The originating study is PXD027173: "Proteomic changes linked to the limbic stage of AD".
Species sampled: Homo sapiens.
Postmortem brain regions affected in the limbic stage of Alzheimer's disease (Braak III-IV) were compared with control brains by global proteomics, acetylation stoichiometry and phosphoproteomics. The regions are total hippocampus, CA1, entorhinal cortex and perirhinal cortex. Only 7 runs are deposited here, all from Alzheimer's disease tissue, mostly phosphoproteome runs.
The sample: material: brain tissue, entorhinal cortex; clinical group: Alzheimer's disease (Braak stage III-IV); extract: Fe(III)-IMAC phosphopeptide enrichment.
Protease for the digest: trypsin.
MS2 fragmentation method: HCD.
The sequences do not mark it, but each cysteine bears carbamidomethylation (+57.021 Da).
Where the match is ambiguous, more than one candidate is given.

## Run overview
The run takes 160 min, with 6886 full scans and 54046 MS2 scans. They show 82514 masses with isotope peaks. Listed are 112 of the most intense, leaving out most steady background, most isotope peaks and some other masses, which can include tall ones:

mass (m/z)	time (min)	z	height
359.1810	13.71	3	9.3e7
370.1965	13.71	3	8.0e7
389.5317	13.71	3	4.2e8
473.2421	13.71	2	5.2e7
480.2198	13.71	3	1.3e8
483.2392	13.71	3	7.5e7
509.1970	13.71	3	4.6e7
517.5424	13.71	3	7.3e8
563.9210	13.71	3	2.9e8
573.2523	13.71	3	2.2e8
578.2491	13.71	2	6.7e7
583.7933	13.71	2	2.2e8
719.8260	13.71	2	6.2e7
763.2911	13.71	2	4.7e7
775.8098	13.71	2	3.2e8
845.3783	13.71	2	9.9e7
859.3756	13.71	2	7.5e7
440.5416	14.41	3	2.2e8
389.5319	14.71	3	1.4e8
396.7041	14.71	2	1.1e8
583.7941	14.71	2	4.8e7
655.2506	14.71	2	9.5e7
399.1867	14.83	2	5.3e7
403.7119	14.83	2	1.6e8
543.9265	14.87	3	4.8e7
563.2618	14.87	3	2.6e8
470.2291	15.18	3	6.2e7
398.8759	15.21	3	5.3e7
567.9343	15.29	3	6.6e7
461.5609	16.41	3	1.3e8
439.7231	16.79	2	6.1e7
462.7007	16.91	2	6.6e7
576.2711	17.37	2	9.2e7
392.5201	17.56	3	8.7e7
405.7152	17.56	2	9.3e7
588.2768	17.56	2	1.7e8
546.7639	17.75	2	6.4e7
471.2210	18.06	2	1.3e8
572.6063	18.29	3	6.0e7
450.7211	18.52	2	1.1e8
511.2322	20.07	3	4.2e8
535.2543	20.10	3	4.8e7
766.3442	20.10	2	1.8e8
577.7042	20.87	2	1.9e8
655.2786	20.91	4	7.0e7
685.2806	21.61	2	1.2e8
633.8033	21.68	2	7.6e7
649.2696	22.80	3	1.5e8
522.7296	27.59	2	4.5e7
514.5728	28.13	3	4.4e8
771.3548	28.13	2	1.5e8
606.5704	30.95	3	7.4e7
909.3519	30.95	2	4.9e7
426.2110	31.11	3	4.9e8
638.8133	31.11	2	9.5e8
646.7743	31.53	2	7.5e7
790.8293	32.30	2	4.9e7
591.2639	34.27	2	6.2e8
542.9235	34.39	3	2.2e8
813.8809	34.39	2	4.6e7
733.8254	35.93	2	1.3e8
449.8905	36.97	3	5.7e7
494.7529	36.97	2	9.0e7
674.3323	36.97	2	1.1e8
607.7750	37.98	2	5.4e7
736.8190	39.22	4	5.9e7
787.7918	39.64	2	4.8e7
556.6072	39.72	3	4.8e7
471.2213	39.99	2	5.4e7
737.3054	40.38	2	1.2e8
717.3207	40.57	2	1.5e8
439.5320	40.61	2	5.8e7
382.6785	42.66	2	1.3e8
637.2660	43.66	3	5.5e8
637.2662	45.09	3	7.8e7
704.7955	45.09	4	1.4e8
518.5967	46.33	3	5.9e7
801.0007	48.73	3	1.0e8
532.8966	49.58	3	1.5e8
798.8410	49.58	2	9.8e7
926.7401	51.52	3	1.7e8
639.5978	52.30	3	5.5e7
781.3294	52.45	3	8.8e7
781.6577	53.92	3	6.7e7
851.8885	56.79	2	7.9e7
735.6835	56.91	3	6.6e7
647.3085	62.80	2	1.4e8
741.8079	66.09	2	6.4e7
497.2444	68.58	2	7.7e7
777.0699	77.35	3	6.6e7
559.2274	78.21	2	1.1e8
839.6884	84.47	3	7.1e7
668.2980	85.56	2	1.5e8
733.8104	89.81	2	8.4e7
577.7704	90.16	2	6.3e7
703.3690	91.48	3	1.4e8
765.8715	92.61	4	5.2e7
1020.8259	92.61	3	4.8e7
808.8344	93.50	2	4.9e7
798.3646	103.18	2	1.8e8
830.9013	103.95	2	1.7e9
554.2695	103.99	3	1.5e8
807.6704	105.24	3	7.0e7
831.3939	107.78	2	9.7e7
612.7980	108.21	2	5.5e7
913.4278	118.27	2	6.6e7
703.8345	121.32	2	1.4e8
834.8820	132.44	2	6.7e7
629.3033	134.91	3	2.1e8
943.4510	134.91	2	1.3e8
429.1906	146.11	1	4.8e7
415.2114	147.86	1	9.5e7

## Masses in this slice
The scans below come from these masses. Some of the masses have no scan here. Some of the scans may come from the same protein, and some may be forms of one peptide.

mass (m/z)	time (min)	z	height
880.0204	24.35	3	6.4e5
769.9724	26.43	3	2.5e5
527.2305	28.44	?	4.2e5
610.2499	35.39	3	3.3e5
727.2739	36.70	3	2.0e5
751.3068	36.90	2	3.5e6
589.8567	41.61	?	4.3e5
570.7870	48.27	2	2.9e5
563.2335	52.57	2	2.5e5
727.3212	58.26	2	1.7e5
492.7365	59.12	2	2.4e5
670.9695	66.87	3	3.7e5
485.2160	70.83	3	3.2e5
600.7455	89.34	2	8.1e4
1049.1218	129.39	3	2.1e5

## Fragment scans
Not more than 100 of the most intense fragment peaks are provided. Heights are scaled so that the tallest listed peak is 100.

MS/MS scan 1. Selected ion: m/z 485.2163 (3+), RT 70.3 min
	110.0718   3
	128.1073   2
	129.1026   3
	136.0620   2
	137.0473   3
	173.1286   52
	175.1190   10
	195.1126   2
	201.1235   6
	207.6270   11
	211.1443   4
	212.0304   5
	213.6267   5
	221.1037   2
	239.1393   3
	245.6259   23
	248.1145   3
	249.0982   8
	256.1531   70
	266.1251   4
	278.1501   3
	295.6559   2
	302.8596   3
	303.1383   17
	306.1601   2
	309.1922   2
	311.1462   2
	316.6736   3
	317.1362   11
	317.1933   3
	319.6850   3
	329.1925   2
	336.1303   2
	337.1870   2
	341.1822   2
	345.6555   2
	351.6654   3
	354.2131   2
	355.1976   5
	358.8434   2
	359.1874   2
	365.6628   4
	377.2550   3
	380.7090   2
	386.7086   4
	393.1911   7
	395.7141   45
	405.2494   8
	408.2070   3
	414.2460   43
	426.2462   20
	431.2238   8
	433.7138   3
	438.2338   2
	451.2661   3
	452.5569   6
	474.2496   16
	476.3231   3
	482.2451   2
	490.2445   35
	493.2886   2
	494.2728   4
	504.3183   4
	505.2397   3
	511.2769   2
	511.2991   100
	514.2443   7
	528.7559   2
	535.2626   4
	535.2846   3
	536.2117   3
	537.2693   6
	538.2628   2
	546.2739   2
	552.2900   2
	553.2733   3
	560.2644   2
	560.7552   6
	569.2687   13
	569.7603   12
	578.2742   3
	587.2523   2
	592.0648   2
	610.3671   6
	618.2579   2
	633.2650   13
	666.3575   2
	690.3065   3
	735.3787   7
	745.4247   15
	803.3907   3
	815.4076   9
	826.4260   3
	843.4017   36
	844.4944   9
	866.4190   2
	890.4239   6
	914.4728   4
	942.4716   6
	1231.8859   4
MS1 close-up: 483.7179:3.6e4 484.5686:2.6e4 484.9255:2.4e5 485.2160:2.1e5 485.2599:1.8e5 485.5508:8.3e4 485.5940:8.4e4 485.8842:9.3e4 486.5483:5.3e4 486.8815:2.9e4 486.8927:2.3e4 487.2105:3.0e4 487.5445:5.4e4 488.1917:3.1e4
Ions assigned: 175.1190: y1, 393.1911: y3, 490.2445: y4, 245.6259: y4²⁺, 311.1462: y5²⁺, 201.1235: b2, 553.2733: b5, 666.3575: b6, 329.1925: y3-CH4SO, 426.2462: y4-CH4SO, 213.6267: y4-CH4SO²⁺, 690.3065: y6-H3PO4, 345.6555: y6-H3PO4²⁺, 803.3907: y7-H3PO4, 890.4239: y8-H3PO4, 514.2443: y9-H3PO4²⁺, 578.2742: y10-H3PO4²⁺, 618.2579: y10-H2O²⁺, 535.2626: b5-H2O, 735.3787: b7-H3PO4, 866.4190: b8-H3PO4, 433.7138: b8-H3PO4²⁺, 482.2451: b9-H3PO4²⁺, 173.1286: a2, 452.5569: prec-H3PO4³⁺, 110.0718: imm. H
Match: SIQHSIS(ph)MPAM(ox)R - 0.99

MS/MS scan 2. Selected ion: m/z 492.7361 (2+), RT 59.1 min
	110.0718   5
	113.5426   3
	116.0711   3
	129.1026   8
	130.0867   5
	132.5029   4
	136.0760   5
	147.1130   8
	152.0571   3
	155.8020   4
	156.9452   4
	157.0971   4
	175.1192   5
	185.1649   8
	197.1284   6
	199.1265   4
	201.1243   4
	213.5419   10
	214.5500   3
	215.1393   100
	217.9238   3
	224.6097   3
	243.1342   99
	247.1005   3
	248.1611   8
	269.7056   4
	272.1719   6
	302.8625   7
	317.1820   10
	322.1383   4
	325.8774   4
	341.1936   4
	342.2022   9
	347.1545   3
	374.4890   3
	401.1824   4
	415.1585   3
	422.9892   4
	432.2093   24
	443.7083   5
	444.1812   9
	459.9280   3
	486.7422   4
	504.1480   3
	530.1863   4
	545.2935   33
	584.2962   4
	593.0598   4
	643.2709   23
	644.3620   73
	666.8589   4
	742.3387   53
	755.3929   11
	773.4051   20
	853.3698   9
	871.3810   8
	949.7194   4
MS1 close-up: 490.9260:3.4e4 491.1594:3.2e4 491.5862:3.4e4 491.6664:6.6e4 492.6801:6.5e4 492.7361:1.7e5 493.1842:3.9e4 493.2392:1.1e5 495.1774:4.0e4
Ions assigned: 147.1130: y1, 248.1611: y2, 415.1585: y3, 530.1863: y4, 643.2709: y5, 322.1383: y5²⁺, 742.3387: y6, 871.3810: y7, 243.1342: b2, 342.2022: b3, 129.1026: y1-H2O, 130.0867: y1-NH3, 317.1820: y3-H3PO4, 432.2093: y4-H3PO4, 545.2935: y5-H3PO4, 644.3620: y6-H3PO4, 773.4051: y7-H3PO4, 853.3698: y7-H2O, 215.1393: a2
Match: LEVLDS(ph)TK - 0.98

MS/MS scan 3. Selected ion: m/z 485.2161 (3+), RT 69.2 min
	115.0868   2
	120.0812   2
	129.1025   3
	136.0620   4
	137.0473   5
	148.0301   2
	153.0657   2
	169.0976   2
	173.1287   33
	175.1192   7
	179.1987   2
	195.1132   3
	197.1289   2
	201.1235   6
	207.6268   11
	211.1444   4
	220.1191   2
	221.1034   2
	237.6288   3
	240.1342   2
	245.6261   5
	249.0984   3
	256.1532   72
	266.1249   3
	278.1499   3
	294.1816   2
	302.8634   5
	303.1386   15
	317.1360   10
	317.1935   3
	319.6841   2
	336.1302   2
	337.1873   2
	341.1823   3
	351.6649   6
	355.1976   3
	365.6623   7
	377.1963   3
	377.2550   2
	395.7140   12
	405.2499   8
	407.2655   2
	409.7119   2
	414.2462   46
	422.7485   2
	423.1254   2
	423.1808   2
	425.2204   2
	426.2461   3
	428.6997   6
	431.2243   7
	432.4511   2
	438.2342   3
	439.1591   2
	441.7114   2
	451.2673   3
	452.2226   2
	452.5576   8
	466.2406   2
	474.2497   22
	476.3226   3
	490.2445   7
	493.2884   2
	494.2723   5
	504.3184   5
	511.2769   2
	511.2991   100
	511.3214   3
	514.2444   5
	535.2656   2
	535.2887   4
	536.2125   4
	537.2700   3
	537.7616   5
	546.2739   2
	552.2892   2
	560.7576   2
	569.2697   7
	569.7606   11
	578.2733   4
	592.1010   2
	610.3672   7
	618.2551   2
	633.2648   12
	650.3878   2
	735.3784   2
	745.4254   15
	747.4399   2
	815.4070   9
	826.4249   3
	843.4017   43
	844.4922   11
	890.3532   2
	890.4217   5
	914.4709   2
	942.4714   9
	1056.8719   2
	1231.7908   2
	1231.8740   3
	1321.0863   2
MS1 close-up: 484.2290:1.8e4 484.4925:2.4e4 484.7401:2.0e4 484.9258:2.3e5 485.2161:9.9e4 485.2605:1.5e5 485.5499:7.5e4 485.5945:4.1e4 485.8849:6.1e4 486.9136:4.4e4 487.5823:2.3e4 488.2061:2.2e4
Ions assigned: 175.1192: y1, 377.1963: y3, 474.2497: y4, 237.6288: y4²⁺, 201.1235: b2, 466.2406: b4, 890.4217: y8-H3PO4, 514.2444: y9-H3PO4²⁺, 578.2733: y10-H3PO4²⁺, 618.2551: y10-H2O²⁺, 535.2656: b5-H2O, 735.3784: b7-H3PO4, 441.7114: b8-H3PO4²⁺, 173.1287: a2, 452.5576: prec-H3PO4³⁺
Match: SIQHSIS(ph)M(ox)PAMR - 0.55; or SIQHS(ph)ISM(ox)PAMR - 0.45
The peaks do not settle the modification site.

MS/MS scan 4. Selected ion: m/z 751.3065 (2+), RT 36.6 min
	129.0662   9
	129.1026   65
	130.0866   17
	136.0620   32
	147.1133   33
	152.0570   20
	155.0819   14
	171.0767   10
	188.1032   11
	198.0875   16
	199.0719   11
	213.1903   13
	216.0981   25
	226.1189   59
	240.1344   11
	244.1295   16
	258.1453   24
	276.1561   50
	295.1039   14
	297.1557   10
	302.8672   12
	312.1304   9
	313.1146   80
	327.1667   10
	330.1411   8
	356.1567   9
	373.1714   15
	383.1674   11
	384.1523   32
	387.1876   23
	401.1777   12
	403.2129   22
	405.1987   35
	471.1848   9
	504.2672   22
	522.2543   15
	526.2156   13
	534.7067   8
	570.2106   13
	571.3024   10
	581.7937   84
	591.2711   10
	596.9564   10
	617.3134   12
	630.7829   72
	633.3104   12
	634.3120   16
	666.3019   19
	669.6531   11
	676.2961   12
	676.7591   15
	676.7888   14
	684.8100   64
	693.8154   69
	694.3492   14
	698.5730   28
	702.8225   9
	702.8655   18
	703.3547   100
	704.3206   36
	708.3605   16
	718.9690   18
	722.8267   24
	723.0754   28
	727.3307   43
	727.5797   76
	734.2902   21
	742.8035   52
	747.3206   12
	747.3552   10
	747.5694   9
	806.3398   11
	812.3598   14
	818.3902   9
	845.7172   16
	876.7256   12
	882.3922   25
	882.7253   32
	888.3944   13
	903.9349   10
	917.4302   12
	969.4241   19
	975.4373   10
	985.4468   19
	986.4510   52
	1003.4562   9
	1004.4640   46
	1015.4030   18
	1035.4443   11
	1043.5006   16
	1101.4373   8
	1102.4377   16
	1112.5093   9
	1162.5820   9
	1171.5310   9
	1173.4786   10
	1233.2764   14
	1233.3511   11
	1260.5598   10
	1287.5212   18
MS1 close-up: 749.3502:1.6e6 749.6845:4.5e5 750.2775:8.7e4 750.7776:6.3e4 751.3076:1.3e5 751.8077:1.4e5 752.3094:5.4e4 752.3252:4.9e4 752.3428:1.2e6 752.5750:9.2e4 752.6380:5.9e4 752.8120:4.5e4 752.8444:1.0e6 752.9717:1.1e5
Ions assigned: 147.1133: y1, 276.1561: y2, 405.1987: y3, 504.2672: y4, 633.3104: y5, 1101.4373: y9, 216.0981: b2, 330.1411: b3, 401.1777: b4, 129.1026: y1-H2O, 130.0866: y1-NH3, 258.1453: y2-H2O, 387.1876: y3-H2O, 1003.4562: y9-H3PO4, 198.0875: b2-H2O, 199.0719: b2-NH3, 312.1304: b3-H2O, 313.1146: b3-NH3, 383.1674: b4-H2O, 384.1523: b4-NH3, 471.1848: b5-NH3, 188.1032: a2
Match: QSNASS(ph)DVEVEEK - 0.65; or QSNAS(ph)SDVEVEEK - 0.30
The peaks do not settle the modification site.

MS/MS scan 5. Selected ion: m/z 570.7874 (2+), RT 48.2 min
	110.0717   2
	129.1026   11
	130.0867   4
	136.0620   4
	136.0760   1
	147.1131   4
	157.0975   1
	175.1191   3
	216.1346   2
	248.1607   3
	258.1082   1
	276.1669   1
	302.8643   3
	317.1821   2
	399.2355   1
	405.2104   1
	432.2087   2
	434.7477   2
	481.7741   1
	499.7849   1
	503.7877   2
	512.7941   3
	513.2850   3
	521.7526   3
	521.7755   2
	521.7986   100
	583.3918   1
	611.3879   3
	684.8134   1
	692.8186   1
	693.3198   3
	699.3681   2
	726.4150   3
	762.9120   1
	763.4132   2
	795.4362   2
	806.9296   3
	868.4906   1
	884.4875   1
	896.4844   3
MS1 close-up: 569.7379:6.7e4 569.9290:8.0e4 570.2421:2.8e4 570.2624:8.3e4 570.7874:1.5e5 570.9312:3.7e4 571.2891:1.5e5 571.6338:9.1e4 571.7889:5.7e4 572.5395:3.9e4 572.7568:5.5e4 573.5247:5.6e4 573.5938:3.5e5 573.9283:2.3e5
Relative to scan 2, this peptide measures about 156.10 Da heavier. Recurring here: that scan's y1 and y2. Shifted by that mass: scan 2's b2 to 399.2355 (b3 here).
Ions assigned: 147.1131: y1, 248.1607: y2, 399.2355: b3, 611.3879: b5, 726.4150: b6, 129.1026: y1-H2O, 130.0867: y1-NH3, 317.1821: y3-H3PO4, 432.2087: y4-H3PO4, 795.4362: b7-H3PO4, 896.4844: b8-H3PO4, 583.3918: a5, 521.7986: prec-H3PO4²⁺
Match: RLEVLDS(ph)TK - 0.98

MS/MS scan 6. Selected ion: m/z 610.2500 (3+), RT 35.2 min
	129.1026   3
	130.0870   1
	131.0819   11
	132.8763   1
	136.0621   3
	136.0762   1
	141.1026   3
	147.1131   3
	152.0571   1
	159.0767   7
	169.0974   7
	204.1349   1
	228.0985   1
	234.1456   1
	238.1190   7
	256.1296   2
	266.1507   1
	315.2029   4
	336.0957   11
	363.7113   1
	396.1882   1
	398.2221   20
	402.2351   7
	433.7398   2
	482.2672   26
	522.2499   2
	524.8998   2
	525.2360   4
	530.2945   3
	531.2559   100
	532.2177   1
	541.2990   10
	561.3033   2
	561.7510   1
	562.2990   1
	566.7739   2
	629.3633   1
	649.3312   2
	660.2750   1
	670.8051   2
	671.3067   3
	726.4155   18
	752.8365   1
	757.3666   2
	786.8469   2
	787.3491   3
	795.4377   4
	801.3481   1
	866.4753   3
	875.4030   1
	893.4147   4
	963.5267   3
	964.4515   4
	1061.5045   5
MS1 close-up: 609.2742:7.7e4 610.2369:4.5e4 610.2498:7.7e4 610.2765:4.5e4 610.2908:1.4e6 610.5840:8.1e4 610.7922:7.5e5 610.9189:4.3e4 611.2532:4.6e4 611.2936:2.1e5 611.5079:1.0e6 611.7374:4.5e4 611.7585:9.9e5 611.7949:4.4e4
Ions assigned: 147.1131: y1, 204.1349: y2, 757.3666: y8, 670.8051: y14²⁺, 159.0767: b2, 129.1026: y1-H2O, 130.0870: y1-NH3, 786.8469: y16-H3PO4²⁺, 228.0985: b3-H3PO4, 131.0819: a2, 136.0762: imm. Y, 671.3067: y14²⁺ 13C, 787.3491: y16-H3PO4²⁺ 13C
Match: SAS(ph)YSSGHSQGPGPNMGK - 0.75

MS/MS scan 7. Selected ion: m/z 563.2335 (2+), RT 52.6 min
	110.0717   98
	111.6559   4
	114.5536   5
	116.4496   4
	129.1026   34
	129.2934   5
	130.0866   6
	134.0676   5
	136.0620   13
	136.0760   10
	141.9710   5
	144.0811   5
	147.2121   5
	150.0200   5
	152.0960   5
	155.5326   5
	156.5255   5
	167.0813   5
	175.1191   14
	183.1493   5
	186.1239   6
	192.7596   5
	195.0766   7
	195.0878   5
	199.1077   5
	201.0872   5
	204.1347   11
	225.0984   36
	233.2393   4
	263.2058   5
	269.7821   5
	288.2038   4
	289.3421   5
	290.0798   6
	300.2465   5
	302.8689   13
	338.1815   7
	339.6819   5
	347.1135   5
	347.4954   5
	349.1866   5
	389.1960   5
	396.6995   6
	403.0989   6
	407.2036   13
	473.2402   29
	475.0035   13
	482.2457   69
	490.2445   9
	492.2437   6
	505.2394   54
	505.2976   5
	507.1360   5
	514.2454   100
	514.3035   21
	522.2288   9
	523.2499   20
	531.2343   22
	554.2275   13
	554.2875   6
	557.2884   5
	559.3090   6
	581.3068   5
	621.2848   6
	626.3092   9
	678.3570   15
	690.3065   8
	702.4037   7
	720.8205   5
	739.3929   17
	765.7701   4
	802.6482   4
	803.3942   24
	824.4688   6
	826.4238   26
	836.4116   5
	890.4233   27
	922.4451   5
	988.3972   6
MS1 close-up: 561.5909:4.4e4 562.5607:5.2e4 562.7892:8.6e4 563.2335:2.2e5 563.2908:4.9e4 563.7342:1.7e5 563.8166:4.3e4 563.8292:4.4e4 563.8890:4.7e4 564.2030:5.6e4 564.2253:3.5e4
Compared with scan 1, this peptide measures about 328.17 Da lighter. Shared peaks include that scan's y1 and y4. Shifted by that mass: that scan's b5 to 225.0984 (b2 here), b6 to 338.1815 (b3 here).
Ions assigned: 175.1191: y1, 490.2445: y4, 621.2848: y5, 988.3972: y8, 225.0984: b2, 338.1815: b3, 557.2884: y5-CH4SO, 690.3065: y6-H3PO4, 803.3942: y7-H3PO4, 890.4233: y8-H3PO4, 407.2036: b4-H3PO4, 514.2454: prec-H3PO4²⁺, 531.2343: prec-CH4SO²⁺, 554.2275: prec-H2O²⁺, 110.0717: imm. H
Match: HSIS(ph)MPAM(ox)R - 0.95

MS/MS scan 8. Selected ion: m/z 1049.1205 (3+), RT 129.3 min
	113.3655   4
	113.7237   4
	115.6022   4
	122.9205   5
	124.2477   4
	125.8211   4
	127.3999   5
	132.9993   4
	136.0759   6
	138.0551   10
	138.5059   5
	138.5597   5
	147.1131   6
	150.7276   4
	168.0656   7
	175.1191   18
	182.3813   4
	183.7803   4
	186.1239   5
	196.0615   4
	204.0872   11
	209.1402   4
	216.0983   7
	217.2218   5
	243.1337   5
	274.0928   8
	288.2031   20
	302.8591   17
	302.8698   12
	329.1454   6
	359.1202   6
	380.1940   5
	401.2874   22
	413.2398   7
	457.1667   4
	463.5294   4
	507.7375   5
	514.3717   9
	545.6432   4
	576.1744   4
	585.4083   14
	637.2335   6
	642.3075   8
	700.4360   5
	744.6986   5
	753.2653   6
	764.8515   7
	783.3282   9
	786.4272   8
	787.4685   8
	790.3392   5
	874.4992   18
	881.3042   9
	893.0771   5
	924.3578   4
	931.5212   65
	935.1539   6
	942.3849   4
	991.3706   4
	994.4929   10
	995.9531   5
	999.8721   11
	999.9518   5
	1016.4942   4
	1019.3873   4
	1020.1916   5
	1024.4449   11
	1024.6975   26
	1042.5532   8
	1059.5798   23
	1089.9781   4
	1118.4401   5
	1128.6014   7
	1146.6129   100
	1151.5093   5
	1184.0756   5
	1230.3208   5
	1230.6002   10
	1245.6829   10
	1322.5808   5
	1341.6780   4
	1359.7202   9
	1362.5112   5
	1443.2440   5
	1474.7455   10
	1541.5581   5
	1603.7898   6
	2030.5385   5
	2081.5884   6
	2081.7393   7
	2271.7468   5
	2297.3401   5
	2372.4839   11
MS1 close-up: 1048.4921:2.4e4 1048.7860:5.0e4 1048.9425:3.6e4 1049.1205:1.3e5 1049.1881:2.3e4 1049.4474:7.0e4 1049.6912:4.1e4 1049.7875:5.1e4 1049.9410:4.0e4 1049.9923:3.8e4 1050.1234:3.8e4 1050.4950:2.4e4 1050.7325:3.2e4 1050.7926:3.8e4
Ions assigned: 175.1191: y1, 288.2031: y2, 401.2874: y3, 514.3717: y4, 585.4083: y5, 700.4360: y6, 787.4685: y7, 874.4992: y8, 931.5212: y9, 1059.5798: y10, 1146.6129: y11, 1245.6829: y12, 1359.7202: y13, 1474.7455: y14, 1603.7898: y15, 637.2335: b5, 881.3042: b7, 1541.5581: b13, 1042.5532: y10-NH3, 1128.6014: y11-H2O, 783.3282: b7-H3PO4, 216.0983: int QS, 243.1337: int LE, 329.1454: int DNV, 359.1202: int NDE, 413.2398: int DALL
Match: QNS(ph)LNDEGCQSDLEDNVSQGSSDALLLR with an M+1 precursor - 0.98

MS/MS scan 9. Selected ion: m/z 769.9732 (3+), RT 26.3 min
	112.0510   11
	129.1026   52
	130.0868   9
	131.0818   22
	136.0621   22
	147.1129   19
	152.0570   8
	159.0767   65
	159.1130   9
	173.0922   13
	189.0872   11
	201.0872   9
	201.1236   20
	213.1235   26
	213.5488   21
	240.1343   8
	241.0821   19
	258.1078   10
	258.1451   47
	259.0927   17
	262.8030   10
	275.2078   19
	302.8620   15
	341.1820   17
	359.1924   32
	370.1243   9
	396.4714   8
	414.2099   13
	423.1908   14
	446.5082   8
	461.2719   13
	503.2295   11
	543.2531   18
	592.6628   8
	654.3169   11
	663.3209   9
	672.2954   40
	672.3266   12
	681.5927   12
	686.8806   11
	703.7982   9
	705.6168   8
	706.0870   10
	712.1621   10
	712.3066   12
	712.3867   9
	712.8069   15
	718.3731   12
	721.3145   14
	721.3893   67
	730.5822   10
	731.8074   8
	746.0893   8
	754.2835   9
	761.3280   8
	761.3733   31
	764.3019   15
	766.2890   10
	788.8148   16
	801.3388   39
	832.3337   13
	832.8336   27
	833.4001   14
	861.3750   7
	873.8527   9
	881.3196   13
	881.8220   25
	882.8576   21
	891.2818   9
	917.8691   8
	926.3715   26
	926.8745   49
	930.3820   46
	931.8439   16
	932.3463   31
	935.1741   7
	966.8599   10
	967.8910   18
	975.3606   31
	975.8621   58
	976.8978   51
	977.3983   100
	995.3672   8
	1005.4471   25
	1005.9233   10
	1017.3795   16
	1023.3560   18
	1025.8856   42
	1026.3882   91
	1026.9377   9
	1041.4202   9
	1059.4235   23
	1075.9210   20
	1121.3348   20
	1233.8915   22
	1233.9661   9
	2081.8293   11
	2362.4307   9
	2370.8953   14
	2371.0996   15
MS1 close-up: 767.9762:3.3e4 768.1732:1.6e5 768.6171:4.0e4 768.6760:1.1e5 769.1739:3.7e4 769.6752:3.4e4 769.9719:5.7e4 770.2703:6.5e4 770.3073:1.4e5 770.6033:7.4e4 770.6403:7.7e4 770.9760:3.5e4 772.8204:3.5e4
Ions assigned: 147.1129: y1, 275.2078: y2, 461.2719: y4, 718.3731: y6, 833.4001: y7, 1005.4471: y9, 503.2295: y9²⁺, 881.3196: y15²⁺, 931.8439: y16²⁺, 975.3606: y17²⁺, 1025.8856: y18²⁺, 159.0767: b2, 258.1451: b3, 359.1924: b4, 129.1026: y1-H2O, 130.0868: y1-NH3, 788.8148: y14-H3PO4²⁺, 832.3337: y15-H3PO4²⁺, 882.8576: y16-H3PO4²⁺, 926.3715: y17-H3PO4²⁺, 976.8978: y18-H3PO4²⁺, 1017.3795: y18-NH3²⁺, 240.1343: b3-H2O, 341.1820: b4-H2O, 131.0818: a2, 764.3019: prec-NH3³⁺, 881.8220: y15²⁺ 13C, 926.8745: y17-H3PO4²⁺ 13C, 932.3463: y16²⁺ 13C, 975.8621: y17²⁺ 13C, 977.3983: y18-H3PO4²⁺ 13C, 1026.3882: y18²⁺ 13C
Match: TGVTSTSDS(ph)EEEGDDQEGEKK - 0.95; or TGVTSTS(ph)DSEEEGDDQEGEKK - 0.05
The peaks do not settle the modification site.

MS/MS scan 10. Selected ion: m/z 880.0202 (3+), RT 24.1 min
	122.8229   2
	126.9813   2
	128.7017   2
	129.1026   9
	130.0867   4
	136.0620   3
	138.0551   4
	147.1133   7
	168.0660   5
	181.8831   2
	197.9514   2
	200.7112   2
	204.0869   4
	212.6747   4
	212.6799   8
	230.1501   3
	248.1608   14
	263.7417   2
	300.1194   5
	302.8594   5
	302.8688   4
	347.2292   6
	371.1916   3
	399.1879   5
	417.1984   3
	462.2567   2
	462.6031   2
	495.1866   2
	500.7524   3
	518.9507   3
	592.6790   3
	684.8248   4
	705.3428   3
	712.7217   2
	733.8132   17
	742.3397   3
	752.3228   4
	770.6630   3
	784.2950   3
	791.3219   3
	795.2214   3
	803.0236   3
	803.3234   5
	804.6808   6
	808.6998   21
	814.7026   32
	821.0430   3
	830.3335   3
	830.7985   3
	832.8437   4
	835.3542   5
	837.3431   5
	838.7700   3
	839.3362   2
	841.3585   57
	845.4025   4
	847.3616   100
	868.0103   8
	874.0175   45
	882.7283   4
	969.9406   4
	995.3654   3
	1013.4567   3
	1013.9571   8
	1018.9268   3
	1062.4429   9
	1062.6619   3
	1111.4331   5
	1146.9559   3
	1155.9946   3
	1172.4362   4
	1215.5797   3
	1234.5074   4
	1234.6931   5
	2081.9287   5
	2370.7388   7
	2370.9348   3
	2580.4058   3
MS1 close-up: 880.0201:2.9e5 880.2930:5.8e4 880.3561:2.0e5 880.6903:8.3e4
Ions assigned: 147.1133: y1, 248.1608: y2, 347.2292: y3, 462.2567: y4, 705.3428: y6, 733.8132: y12²⁺, 791.3219: y13²⁺, 1111.4331: y18²⁺, 803.3234: y20³⁺, 417.1984: b4, 1172.4362: b10, 784.2950: b13²⁺, 129.1026: y1-H2O, 130.0867: y1-NH3, 230.1501: y2-H2O, 845.4025: y8-H3PO4, 684.8248: y12-H3PO4²⁺, 742.3397: y13-H3PO4²⁺, 832.8437: y14-H3PO4²⁺, 1018.9268: y17-H3PO4²⁺, 1062.4429: y18-H3PO4²⁺, 300.1194: b3-H2O, 399.1879: b4-H2O, 839.3362: b14-H2O²⁺, 1146.9559: b20-H3PO4²⁺, 847.3616: prec-H3PO4³⁺, 874.0175: prec-H2O³⁺
Match: ETSVSKEDT(ph)DHEEKAS(ph)NEDVTK - 0.95

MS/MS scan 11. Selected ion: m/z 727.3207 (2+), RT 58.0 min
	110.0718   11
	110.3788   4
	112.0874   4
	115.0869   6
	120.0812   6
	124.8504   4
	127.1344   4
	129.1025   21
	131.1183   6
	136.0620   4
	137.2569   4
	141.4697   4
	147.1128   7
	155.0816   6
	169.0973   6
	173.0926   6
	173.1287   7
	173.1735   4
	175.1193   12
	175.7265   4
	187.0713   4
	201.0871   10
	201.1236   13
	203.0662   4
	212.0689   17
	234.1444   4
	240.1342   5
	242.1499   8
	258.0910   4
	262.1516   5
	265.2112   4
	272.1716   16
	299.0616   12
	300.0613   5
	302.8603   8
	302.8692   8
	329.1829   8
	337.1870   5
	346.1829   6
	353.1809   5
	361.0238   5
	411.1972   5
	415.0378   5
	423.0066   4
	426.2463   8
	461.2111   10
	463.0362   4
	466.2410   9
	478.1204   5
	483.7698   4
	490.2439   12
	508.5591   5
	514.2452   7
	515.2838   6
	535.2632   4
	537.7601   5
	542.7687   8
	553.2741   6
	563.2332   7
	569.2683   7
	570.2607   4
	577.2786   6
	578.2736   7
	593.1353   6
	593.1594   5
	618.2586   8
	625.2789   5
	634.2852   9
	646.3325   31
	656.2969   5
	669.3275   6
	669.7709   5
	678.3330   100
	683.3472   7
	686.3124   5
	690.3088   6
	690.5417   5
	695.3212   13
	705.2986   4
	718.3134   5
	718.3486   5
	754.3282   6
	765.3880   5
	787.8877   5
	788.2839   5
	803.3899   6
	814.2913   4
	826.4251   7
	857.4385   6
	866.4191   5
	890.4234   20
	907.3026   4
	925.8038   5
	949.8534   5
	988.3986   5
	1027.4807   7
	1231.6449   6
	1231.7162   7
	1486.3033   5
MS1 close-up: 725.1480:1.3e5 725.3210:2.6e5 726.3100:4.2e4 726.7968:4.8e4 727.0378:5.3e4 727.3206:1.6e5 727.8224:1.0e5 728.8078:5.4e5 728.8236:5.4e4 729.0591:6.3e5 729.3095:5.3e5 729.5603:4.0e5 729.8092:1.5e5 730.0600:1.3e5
The same neutral mass as scan 1, in a different charge state, but 12 min earlier. The peaks in common include scan 1's b2, b5, y1 and y4.
Ions assigned: 175.1193: y1, 490.2439: y4, 788.2839: y6, 988.3986: y8, 563.2332: y9²⁺, 201.1236: b2, 329.1829: b3, 466.2410: b4, 553.2741: b5, 426.2463: y4-CH4SO, 690.3088: y6-H3PO4, 803.3899: y7-H3PO4, 890.4234: y8-H3PO4, 1027.4807: y9-H3PO4, 514.2452: y9-H3PO4²⁺, 578.2736: y10-H3PO4²⁺, 618.2586: y10-H2O²⁺, 535.2632: b5-H2O, 866.4191: b8-H3PO4, 173.1287: a2, 678.3330: prec-H3PO4²⁺, 695.3212: prec-CH4SO²⁺, 718.3134: prec-H2O²⁺, 110.0718: imm. H, 112.0874: imm. R-NH3
Match: SIQHSIS(ph)MPAM(ox)R - 0.99

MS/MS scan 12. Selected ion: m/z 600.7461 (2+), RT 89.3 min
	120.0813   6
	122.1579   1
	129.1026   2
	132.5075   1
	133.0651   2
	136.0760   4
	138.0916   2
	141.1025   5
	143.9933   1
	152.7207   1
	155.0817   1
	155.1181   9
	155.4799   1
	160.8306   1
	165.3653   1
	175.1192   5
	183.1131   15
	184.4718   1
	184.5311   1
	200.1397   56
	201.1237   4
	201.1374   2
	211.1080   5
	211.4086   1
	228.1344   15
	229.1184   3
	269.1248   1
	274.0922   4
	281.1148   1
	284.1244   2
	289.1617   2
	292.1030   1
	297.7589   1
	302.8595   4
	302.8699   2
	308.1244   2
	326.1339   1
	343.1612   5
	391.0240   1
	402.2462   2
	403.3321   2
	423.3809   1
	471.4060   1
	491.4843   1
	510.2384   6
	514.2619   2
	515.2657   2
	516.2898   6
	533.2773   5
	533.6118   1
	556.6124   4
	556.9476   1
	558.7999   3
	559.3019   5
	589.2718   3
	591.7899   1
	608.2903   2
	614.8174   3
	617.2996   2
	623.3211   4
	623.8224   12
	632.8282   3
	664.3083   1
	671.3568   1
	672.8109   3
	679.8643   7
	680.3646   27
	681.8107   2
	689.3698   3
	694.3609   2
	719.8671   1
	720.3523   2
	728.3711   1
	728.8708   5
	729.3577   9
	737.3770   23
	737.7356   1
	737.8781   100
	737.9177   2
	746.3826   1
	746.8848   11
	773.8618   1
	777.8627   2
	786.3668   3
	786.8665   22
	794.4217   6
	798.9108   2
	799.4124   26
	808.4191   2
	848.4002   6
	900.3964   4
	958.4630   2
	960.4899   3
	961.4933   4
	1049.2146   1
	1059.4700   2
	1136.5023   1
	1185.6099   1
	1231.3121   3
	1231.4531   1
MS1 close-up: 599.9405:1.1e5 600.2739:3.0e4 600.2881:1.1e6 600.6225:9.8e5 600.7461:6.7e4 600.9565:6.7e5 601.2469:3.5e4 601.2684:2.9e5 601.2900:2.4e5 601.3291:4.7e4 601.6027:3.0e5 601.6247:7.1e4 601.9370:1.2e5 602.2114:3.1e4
Ions assigned: none
Match: none found

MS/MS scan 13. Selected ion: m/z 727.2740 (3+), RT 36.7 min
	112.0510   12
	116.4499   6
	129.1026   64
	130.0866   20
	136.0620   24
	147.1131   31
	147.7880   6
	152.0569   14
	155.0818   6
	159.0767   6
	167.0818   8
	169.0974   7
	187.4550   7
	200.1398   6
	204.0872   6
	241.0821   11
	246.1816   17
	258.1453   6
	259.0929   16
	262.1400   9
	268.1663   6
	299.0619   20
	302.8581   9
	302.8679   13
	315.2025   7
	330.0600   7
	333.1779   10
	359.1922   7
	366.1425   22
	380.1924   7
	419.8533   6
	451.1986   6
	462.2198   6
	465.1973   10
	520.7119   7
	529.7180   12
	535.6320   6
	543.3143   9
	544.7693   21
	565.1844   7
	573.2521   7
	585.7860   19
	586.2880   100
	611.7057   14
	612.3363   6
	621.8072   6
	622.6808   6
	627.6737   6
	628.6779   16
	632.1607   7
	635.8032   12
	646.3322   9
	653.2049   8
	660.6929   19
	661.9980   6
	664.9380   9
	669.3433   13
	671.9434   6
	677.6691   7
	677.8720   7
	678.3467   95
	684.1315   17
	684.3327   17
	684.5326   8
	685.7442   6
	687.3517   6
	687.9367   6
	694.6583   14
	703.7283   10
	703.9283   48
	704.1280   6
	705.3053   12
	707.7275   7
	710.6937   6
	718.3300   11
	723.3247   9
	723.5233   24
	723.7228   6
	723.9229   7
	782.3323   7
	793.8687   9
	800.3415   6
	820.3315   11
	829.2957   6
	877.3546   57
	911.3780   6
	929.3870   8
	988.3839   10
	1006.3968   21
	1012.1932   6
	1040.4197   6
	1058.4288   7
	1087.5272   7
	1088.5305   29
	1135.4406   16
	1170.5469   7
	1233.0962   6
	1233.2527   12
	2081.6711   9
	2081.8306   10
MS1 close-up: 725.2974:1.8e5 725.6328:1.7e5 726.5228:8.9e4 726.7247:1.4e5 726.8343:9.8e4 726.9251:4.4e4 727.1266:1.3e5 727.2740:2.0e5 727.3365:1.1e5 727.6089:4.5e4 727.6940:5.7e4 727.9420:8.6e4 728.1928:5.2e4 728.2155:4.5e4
Ions assigned: 147.1131: y1, 333.1779: y3, 462.2198: y4, 705.3053: y6, 820.3315: y7, 877.3546: y8, 1006.3968: y9, 1135.4406: y10, 159.0767: b2, 258.1453: b3, 359.1922: b4, 829.2957: b8, 129.1026: y1-H2O, 130.0866: y1-NH3, 573.2521: y5-NH3, 988.3839: y9-H2O
Match: TGVTS(ph)TSDSEEEGDDQEGEK - 0.40; or TGVTSTS(ph)DSEEEGDDQEGEK - 0.25; or TGVTST(ph)SDSEEEGDDQEGEK - 0.20; or TGVTSTSDS(ph)EEEGDDQEGEK - 0.05
The peaks do not settle the modification site.

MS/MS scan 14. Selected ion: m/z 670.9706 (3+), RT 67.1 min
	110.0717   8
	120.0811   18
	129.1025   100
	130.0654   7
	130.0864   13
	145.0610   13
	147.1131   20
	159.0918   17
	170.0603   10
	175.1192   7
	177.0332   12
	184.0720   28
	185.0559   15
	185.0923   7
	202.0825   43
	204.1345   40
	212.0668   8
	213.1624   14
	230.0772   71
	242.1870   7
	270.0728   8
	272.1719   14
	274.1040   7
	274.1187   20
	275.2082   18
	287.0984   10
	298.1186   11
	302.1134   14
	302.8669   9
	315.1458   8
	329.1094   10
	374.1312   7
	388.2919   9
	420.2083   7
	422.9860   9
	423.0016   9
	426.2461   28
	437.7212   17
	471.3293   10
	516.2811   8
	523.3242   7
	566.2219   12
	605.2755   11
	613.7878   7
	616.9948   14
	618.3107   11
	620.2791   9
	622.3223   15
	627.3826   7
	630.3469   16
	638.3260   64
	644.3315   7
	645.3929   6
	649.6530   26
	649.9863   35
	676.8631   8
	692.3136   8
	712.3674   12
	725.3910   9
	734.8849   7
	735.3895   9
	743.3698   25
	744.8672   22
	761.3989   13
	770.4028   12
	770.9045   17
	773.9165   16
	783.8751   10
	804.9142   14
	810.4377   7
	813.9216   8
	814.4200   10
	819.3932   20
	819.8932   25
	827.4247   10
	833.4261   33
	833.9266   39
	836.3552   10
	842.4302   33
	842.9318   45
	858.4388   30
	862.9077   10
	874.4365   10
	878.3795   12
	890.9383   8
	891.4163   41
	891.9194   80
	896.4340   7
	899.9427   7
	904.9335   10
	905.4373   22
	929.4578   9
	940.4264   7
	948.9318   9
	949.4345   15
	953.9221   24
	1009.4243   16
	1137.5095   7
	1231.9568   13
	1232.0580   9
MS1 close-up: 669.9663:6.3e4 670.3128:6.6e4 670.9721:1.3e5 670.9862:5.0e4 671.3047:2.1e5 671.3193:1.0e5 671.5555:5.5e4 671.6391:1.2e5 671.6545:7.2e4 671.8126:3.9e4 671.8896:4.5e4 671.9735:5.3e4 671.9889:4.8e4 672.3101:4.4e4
Ions assigned: 147.1131: y1, 275.2082: y2, 388.2919: y3, 743.3698: y6, 783.8751: y12²⁺, 819.3932: y13²⁺, 862.9077: y14²⁺, 891.4163: y15²⁺, 948.9318: y16²⁺, 230.0772: b2, 287.0984: b3, 374.1312: b4, 129.1025: y1-H2O, 130.0864: y1-NH3, 471.3293: y4-H3PO4, 638.3260: y5-H2O, 645.3929: y6-H3PO4, 734.8849: y12-H3PO4²⁺, 770.4028: y13-H3PO4²⁺, 813.9216: y14-H3PO4²⁺, 842.4302: y15-H3PO4²⁺, 899.9427: y16-H3PO4²⁺, 940.4264: y16-NH3²⁺, 212.0668: b2-H2O, 270.0728: b3-NH3, 202.0825: a2, 120.0811: imm. F, 735.3895: y12-H3PO4²⁺ 13C, 770.9045: y13-H3PO4²⁺ 13C, 814.4200: y14-H3PO4²⁺ 13C, 819.8932: y13²⁺ 13C, 842.9318: y15-H3PO4²⁺ 13C, 891.9194: y15²⁺ 13C, 949.4345: y16²⁺ 13C
Match: NDGSAERPYFMSST(ph)LKK - 0.55; or NDGSAERPYFMS(ph)STLKK - 0.25; or NDGSAERPYFMSS(ph)TLKK - 0.15
The peaks do not settle the modification site.

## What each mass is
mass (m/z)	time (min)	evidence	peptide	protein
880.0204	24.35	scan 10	ETSVSKEDT(ph)DHEEKAS(ph)NEDVTK	PSIP1
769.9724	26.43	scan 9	TGVTSTSDS(ph)EEEGDDQEGEKK (site uncertain)	PSIP1
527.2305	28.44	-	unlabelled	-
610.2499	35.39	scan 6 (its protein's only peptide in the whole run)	SAS(ph)YSSGHSQGPGPNMGK (uncertain)	APLNR, if the peptide is right (rests on one peptide)
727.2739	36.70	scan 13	TGVTS(ph)TSDSEEEGDDQEGEK (site uncertain)	PSIP1
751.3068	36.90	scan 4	QSNASS(ph)DVEVEEK (site uncertain)	PSIP1
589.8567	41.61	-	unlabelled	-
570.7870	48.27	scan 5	RLEVLDS(ph)TK	UQCRFS1P1 (or a close relative)
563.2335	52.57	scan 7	HSIS(ph)MPAM(ox)R	TPD52 (or a close relative)
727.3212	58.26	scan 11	SIQHSIS(ph)MPAM(ox)R	TPD52 (or a close relative)
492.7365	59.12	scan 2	LEVLDS(ph)TK	UQCRFS1P1 (or a close relative)
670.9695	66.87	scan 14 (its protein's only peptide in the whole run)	NDGSAERPYFMSST(ph)LKK (site uncertain)	SLC44A2 (rests on one peptide)
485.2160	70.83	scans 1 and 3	SIQHSIS(ph)MPAM(ox)R	TPD52 (or a close relative)
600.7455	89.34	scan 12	unlabelled	-
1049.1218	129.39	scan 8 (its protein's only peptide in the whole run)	QNS(ph)LNDEGCQSDLEDNVSQGSSDALLLR with an M+1 precursor	KCTD8 (rests on one peptide)

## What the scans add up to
- Scans 1, 3, 7 and 11: 2 peptides of Isoform 4 of Tumor protein D52 (TPD52, P55327-4). These scans cover residues 141-152 of its 207 residues. Each could also come from a close relative.
- Scans 2 and 5: 2 peptides of Putative cytochrome b-c1 complex subunit Rieske-like protein 1 (UQCRFS1P1, P0C7P4). These scans cover residues 102-110 of its 283 residues. Each could also come from a close relative.
- Scans 4, 9, 10 and 13: 4 peptides of PC4 and SFRS1-interacting protein (PSIP1, O75475). These scans cover residues 101-135 and 267-287 of its 530 residues.